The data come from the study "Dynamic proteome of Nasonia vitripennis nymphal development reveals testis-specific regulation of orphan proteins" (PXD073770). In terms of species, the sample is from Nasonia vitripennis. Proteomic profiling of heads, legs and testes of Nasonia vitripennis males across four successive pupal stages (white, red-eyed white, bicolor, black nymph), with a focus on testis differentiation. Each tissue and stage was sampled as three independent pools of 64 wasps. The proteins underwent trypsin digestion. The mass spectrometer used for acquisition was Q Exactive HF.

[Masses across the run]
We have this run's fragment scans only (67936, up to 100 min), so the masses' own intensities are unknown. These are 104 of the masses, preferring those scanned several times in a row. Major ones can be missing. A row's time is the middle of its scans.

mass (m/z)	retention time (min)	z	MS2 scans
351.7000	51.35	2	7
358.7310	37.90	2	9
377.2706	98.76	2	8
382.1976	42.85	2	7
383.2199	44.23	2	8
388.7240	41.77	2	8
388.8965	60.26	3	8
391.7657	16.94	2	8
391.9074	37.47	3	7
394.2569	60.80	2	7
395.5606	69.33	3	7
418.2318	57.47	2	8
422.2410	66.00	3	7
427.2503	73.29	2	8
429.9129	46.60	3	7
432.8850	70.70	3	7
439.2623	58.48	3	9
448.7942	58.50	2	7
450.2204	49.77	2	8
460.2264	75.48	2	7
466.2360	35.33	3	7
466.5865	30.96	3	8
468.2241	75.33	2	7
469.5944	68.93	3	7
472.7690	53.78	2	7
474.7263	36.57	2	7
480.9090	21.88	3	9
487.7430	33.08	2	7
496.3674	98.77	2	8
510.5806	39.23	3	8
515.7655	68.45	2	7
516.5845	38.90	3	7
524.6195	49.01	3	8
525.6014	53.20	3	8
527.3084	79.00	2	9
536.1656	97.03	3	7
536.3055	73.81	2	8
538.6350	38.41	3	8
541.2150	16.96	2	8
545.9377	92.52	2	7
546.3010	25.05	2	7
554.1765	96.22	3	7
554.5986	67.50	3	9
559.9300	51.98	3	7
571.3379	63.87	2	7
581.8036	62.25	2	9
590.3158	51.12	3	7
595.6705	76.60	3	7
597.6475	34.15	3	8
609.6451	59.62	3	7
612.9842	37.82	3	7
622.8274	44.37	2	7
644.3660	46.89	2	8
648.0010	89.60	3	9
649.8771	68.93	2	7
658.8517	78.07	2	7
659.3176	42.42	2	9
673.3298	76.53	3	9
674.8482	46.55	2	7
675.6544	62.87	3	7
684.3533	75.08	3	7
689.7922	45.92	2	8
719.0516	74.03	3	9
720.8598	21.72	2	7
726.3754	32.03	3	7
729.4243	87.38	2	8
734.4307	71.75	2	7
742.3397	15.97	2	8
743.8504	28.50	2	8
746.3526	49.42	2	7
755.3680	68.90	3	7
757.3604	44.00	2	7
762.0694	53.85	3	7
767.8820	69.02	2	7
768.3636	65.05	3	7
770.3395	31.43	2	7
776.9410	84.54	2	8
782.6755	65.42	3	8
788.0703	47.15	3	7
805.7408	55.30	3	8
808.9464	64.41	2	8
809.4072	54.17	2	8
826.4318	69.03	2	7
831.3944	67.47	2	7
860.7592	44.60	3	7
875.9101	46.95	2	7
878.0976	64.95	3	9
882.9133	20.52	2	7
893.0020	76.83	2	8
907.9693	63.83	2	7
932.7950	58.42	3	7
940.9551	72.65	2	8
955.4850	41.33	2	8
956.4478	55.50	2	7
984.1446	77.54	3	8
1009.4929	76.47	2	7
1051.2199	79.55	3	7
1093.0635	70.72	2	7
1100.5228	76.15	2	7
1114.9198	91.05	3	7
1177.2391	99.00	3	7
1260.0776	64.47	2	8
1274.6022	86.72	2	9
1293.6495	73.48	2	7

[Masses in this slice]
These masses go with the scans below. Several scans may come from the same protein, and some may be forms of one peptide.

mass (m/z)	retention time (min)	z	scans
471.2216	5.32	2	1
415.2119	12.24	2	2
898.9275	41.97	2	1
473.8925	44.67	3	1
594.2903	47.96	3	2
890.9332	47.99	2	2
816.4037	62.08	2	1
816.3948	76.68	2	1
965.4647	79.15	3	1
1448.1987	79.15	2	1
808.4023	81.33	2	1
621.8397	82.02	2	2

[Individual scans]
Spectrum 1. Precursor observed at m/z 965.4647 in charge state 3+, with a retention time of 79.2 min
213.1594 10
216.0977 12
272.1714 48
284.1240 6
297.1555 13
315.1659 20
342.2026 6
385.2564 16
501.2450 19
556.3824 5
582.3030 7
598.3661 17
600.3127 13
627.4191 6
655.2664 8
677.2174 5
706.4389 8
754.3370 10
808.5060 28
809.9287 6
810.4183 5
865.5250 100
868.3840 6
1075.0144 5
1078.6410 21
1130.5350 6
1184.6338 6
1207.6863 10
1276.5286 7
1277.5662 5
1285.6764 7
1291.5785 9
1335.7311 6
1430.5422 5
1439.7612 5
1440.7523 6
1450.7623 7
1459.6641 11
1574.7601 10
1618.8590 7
Matches:
1. NTVWVSC[Carbamidomethyl]EGENPADQENVGPINVIPR: 99%
Source protein: Sodium/potassium-transporting ATPase subunit beta-2 (100120574, A0A7M7G5J6)
Peak identities:
272.17 y2
385.26 y3
598.37 y5
808.51 y7
865.53 y8
1078.64 y10
1207.69 y11
1335.73 y12
1450.76 y13
1618.86 y15
809.93 y15 2+
216.10 b2
315.17 b3
501.25 b4
600.31 b5
1276.53 b11
297.16 b3-H2O
582.30 b5-H2O
284.12 internal PAD
655.27 internal PADQEN
Apparently also in the isolation window: IVEYLQSMNEISAMTGDGVNDAPALKK [z=3] - b2 213.16, b3 342.20, y5 556.38, y6 627.42, y12 1184.63, y13 1285.68

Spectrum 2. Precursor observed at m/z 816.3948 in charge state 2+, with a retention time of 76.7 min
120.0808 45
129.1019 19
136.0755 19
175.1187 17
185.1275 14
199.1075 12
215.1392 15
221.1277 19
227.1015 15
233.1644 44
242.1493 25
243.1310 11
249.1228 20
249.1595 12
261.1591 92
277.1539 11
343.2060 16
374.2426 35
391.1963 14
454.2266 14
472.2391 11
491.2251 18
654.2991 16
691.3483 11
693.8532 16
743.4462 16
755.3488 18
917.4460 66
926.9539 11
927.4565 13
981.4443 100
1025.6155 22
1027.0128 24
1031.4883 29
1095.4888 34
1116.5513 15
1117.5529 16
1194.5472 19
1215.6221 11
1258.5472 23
Matches:
1. LFLYNPETGAFM[Oxidation]GR: 99%
Source protein: Sodium/potassium-transporting ATPase subunit beta-2 (100120574, A0A7M7G5J6)
Peak identities:
175.12 y1
654.30 y6
755.35 y7
981.44 y9
491.23 y9 2+
1095.49 y10
1258.55 y11
261.16 b2
374.24 b3
691.35 y7-CH4SO
917.45 y9-CH4SO
1031.49 y10-CH4SO
1194.55 y11-CH4SO
233.16 a2
199.11 internal PE-CO
227.10 internal PE
249.16 internal LY-CO
277.15 internal LY
391.20 internal LYN
120.08 immonium F
136.08 immonium Y

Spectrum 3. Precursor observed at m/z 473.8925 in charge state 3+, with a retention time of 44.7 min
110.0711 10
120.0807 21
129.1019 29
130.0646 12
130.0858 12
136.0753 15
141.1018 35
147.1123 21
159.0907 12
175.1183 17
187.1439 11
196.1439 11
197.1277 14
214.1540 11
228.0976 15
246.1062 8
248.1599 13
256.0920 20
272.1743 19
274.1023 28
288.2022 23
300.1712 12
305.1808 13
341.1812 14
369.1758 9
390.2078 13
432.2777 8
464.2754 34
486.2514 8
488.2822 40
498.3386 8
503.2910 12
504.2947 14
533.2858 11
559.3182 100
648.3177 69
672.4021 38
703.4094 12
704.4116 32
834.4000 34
Matches:
1. NNYGHWTDALTK: 90%
Source protein: Sodium/potassium-transporting ATPase subunit beta-2 (100120574, A0A7M7G5J6)
Peak identities:
147.11 y1
248.16 y2
432.28 y4
486.25 y8 2+
129.10 y1-H2O
130.09 y1-NH3
110.07 immonium H
136.08 immonium Y
159.09 immonium W
Apparently also in the isolation window: DGTLAAELR [z=2] - y1 175.12, b3 274.10, y2 288.20, y4 488.28, y5 559.32, y6 672.40

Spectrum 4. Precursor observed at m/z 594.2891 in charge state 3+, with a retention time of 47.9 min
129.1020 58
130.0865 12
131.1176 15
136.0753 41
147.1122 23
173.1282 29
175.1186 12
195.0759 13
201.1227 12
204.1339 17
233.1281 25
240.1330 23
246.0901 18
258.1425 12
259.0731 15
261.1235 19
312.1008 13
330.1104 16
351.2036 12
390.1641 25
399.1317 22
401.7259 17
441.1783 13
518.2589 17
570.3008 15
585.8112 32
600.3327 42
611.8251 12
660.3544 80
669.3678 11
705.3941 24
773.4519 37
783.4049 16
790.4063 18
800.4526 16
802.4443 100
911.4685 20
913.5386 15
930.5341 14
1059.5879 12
Matches:
1. ESMNPYEKPPSVAFGK: 99%
Source protein: Sodium/potassium-transporting ATPase subunit beta-2 (100120574, A0A7M7G5J6)
Peak identities:
147.11 y1
204.13 y2
351.20 y3
705.39 y7
802.44 y8
401.73 y8 2+
930.53 y9
1059.59 y10
611.83 y11 2+
660.35 y12 2+
129.10 y1-H2O
130.09 y1-NH3
330.11 b3-H2O
233.13 internal PY-CO
240.13 internal EK-H2O
246.09 internal MN
258.14 internal EK
261.12 internal PY
390.16 internal PYE
518.26 internal PYEK
136.08 immonium Y
Apparently also in the isolation window: GRIDQVNQVLELDRK [z=3] - b5 570.30, b6 669.37, y6 773.45, b7 783.40, b8 911.47

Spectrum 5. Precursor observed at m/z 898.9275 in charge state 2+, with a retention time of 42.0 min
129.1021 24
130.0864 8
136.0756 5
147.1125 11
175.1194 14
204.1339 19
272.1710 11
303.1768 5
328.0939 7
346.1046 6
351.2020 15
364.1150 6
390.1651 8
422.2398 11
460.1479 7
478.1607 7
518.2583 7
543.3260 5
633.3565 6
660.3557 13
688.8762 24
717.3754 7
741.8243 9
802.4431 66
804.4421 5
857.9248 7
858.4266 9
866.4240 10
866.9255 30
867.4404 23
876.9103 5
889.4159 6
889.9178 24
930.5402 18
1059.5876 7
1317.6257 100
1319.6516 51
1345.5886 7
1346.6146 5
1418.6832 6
Against scan 4, the neutral mass is about 15.99 Da heavier. The peaks in common include scan 4's y1, y2, y3, y8, y9, y10 and y12 2+.
Matches:
1. ESM[Oxidation]NPYEKPPSVAFGK: 99%
Source protein: Sodium/potassium-transporting ATPase subunit beta-2 (100120574, A0A7M7G5J6)
Peak identities:
147.11 y1
204.13 y2
351.20 y3
422.24 y4
802.44 y8
930.54 y9
1059.59 y10
660.36 y12 2+
717.38 y13 2+
364.12 b3
478.16 b4
129.10 y1-H2O
130.09 y1-NH3
346.10 b3-H2O
460.15 b4-H2O
866.93 parent-CH4SO 2+
889.92 parent-H2O 2+
390.17 internal PYE
518.26 internal PYEK
136.08 immonium Y

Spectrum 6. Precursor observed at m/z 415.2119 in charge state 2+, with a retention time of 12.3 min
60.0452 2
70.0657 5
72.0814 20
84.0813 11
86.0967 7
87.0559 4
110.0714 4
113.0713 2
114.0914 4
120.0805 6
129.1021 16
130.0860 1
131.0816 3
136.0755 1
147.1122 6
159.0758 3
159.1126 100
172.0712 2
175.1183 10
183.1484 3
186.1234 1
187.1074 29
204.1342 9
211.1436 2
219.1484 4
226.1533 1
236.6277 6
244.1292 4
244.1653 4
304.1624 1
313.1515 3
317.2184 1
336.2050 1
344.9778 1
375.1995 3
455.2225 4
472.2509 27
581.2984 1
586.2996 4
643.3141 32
Matches:
1. SVGNPAER: 99%
Source protein: Sodium/potassium-transporting ATPase subunit beta-2 (100120574, A0A7M7G5J6)
Peak identities:
175.12 y1
304.16 y2
375.20 y3
472.25 y4
236.63 y4 2+
586.30 y5
643.31 y6
187.11 b2
244.13 b3
455.22 b5
313.15 y6-H2O 2+
60.05 a1
159.11 a2
172.07 internal GN
70.07 immonium P
72.08 immonium V
87.06 immonium N

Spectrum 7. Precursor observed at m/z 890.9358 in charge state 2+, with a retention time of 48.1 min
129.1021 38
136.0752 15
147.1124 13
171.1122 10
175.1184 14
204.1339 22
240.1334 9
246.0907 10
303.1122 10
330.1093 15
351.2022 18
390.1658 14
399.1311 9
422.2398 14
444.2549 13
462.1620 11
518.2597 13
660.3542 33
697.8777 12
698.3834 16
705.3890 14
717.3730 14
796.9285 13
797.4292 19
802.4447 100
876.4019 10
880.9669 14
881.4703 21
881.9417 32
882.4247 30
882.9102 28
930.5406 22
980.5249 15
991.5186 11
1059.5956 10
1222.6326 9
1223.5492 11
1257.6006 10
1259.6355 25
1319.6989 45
Same neutral mass as scan 4, at another charge and at about the same time. Recurring here: scan 4's y1, y2, y3, y7, y8, y9 and y12 2+.
Matches:
1. ESMNPYEKPPSVAFGK: 99%
Source protein: Sodium/potassium-transporting ATPase subunit beta-2 (100120574, A0A7M7G5J6)
Peak identities:
147.11 y1
204.13 y2
351.20 y3
422.24 y4
705.39 y7
802.44 y8
930.54 y9
1319.70 y12
660.35 y12 2+
717.37 y13 2+
462.16 b4
129.10 y1-H2O
330.11 b3-H2O
882.42 parent-NH3 2+
171.11 internal VA
246.09 internal MN
390.17 internal PYE
518.26 internal PYEK
136.08 immonium Y

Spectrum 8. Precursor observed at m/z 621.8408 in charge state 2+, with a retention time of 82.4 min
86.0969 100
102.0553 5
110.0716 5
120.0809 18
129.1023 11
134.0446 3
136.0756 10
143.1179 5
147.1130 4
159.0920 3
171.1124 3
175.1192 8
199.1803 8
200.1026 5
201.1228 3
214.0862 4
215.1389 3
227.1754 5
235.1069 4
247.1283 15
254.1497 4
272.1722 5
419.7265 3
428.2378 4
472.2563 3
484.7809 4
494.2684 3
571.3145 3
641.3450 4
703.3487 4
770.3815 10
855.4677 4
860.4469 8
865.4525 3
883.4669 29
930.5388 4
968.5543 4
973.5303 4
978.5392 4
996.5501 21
Matches:
1. LGSVHFELLID: 99%
Source protein: Sodium/potassium-transporting ATPase subunit beta-2 (100120574, A0A7M7G5J6)
Peak identities:
134.04 y1
247.13 y2
171.11 b2
494.27 b5
641.35 b6
770.38 b7
883.47 b8
996.55 b9
865.45 b8-H2O
978.54 b9-H2O
143.12 a2
855.47 a8
968.55 a9
199.18 internal LL-CO
227.18 internal LL
86.10 immonium L/I
102.06 immonium E
110.07 immonium H
120.08 immonium F

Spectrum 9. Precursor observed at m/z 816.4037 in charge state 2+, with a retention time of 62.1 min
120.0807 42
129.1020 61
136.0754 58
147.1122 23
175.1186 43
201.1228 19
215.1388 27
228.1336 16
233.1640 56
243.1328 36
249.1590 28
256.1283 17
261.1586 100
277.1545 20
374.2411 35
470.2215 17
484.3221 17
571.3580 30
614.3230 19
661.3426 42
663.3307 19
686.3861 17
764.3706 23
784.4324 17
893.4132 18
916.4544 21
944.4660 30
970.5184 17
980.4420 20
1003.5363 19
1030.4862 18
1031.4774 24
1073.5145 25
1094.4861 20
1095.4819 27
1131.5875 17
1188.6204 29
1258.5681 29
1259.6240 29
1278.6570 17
Matches:
1. LFLYNSETGQVM[Oxidation]GR at M+1: 90%
Source protein: Sodium/potassium-transporting ATPase subunit beta-2 (100120521, A0A7M7G561)
Peak identities:
175.12 y1
764.37 y7
893.41 y8
980.44 y9
1094.49 y10
261.16 b2
374.24 b3
1030.49 y10-CH4SO
233.16 a2
120.08 immonium F
136.08 immonium Y
1095.48 y10 isotope

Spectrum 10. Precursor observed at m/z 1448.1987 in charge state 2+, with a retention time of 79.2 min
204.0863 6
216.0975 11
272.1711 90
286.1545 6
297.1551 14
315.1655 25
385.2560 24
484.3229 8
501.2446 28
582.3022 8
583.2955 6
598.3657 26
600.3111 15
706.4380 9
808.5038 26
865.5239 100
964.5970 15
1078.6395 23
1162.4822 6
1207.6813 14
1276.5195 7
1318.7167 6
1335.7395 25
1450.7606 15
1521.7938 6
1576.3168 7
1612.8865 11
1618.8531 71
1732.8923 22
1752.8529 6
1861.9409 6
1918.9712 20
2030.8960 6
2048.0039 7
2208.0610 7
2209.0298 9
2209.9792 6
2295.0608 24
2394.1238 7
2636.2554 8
Matches:
1. NTVWVSC[Carbamidomethyl]EGENPADQENVGPINVIPR at M+1: 99%
Source protein: Sodium/potassium-transporting ATPase subunit beta-2 (100120574, A0A7M7G5J6)
Peak identities:
272.17 y2
385.26 y3
484.32 y4
598.37 y5
808.50 y7
865.52 y8
964.60 y9
1078.64 y10
1207.68 y11
1335.74 y12
1450.76 y13
1521.79 y14
1618.85 y15
1732.89 y16
1861.94 y17
1918.97 y18
2048.00 y19
2295.06 y21
2394.12 y22
216.10 b2
315.17 b3
501.24 b4
600.31 b5
1162.48 b10
1276.52 b11
1318.72 y12-NH3
297.16 b3-H2O
582.30 b5-H2O
286.15 internal VW

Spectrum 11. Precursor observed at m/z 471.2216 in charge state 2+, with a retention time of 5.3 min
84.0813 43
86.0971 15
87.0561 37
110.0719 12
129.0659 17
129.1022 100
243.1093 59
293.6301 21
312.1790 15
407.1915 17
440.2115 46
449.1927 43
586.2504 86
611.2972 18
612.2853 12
Matches:
1. GANIHNC[Carbamidomethyl]R: 99%
Source protein: Sodium/potassium-transporting ATPase subunit beta-2 (100120574, A0A7M7G5J6)
Peak identities:
449.19 y3
586.25 y4
293.63 y4 2+
407.19 y6 2+
129.07 b2
243.11 b3
86.10 immonium L/I
87.06 immonium N
110.07 immonium H

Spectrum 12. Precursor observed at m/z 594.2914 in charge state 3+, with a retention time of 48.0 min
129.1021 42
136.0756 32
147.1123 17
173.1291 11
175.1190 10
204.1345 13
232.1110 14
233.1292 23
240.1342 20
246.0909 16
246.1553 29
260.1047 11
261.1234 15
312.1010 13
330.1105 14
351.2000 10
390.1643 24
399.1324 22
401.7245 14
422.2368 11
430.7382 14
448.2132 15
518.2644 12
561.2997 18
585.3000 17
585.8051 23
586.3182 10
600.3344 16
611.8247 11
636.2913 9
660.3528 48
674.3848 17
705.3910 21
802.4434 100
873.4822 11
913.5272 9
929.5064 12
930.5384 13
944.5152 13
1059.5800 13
Same neutral mass as scan 7, in a different charge state and at about the same time. The peaks in common include scan 7's y1, y2, y3, y4, y7, y8, y9 and y12 2+.
Matches:
1. ESMNPYEKPPSVAFGK: 99%
Source protein: Sodium/potassium-transporting ATPase subunit beta-2 (100120574, A0A7M7G5J6)
Peak identities:
147.11 y1
204.13 y2
351.20 y3
422.24 y4
705.39 y7
802.44 y8
401.72 y8 2+
930.54 y9
1059.58 y10
611.82 y11 2+
660.35 y12 2+
129.10 y1-H2O
330.11 b3-H2O
233.13 internal PY-CO
246.09 internal MN
261.12 internal PY
390.16 internal PYE
136.08 immonium Y

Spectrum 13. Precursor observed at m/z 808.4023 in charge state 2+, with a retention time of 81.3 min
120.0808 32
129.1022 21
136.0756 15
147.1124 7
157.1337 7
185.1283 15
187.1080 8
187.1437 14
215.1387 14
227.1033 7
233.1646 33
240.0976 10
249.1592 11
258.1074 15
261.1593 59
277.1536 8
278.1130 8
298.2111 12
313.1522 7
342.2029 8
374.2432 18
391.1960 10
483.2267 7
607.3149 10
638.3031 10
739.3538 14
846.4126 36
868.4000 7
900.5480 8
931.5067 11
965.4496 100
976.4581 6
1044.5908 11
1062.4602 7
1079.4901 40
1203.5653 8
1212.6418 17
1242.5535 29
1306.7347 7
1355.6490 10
Against scan 2, this peptide measures about 15.99 Da lighter. Recurring here: that scan's b2 and b3. Moved by the same mass, divided by the ion's charge: scan 2's y6 to 638.30, y7 to 739.35, y9 to 965.45, y9 2+ to 483.23, y10 to 1079.49.
Matches:
1. LFLYNPETGAFMGR: 99%
Source protein: Sodium/potassium-transporting ATPase subunit beta-2 (100120574, A0A7M7G5J6)
Peak identities:
638.30 y6
739.35 y7
868.40 y8
965.45 y9
483.23 y9 2+
1079.49 y10
1242.55 y11
1355.65 y12
261.16 b2
374.24 b3
1062.46 y10-NH3
233.16 a2
227.10 internal PE
249.16 internal LY-CO
277.15 internal LY
278.11 internal YN
391.20 internal LYN
120.08 immonium F
136.08 immonium Y

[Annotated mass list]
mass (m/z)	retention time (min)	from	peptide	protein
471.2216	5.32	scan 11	GANIHNC[Carbamidomethyl]R	Sodium/potassium-transporting ATPase subunit beta-2 (A0A7M7G5J6)
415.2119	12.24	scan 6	SVGNPAER	Sodium/potassium-transporting ATPase subunit beta-2 (A0A7M7G5J6)
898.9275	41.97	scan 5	ESM[Oxidation]NPYEKPPSVAFGK	Sodium/potassium-transporting ATPase subunit beta-2 (A0A7M7G5J6)
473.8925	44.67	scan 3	NNYGHWTDALTK	Sodium/potassium-transporting ATPase subunit beta-2 (A0A7M7G5J6)
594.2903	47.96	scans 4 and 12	ESMNPYEKPPSVAFGK	Sodium/potassium-transporting ATPase subunit beta-2 (A0A7M7G5J6)
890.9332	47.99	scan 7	ESMNPYEKPPSVAFGK	Sodium/potassium-transporting ATPase subunit beta-2 (A0A7M7G5J6)
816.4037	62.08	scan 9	LFLYNSETGQVM[Oxidation]GR at M+1	Sodium/potassium-transporting ATPase subunit beta-2 (A0A7M7G561)
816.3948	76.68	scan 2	LFLYNPETGAFM[Oxidation]GR	Sodium/potassium-transporting ATPase subunit beta-2 (A0A7M7G5J6)
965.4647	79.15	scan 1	NTVWVSC[Carbamidomethyl]EGENPADQENVGPINVIPR	Sodium/potassium-transporting ATPase subunit beta-2 (A0A7M7G5J6)
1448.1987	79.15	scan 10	NTVWVSC[Carbamidomethyl]EGENPADQENVGPINVIPR at M+1	Sodium/potassium-transporting ATPase subunit beta-2 (A0A7M7G5J6)
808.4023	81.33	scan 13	LFLYNPETGAFMGR	Sodium/potassium-transporting ATPase subunit beta-2 (A0A7M7G5J6)
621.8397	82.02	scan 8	LGSVHFELLID	Sodium/potassium-transporting ATPase subunit beta-2 (A0A7M7G5J6)

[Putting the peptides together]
- Scans 1, 2, 3, 4, 5, 6, 7, 8, 10, 11, 12 and 13: 7 peptides of Sodium/potassium-transporting ATPase subunit beta-2 (100120574, A0A7M7G5J6). These scans cover residues 13-28, 32-45, 123-134, 149-156, 227-260 and 313-323 of its 323 residues.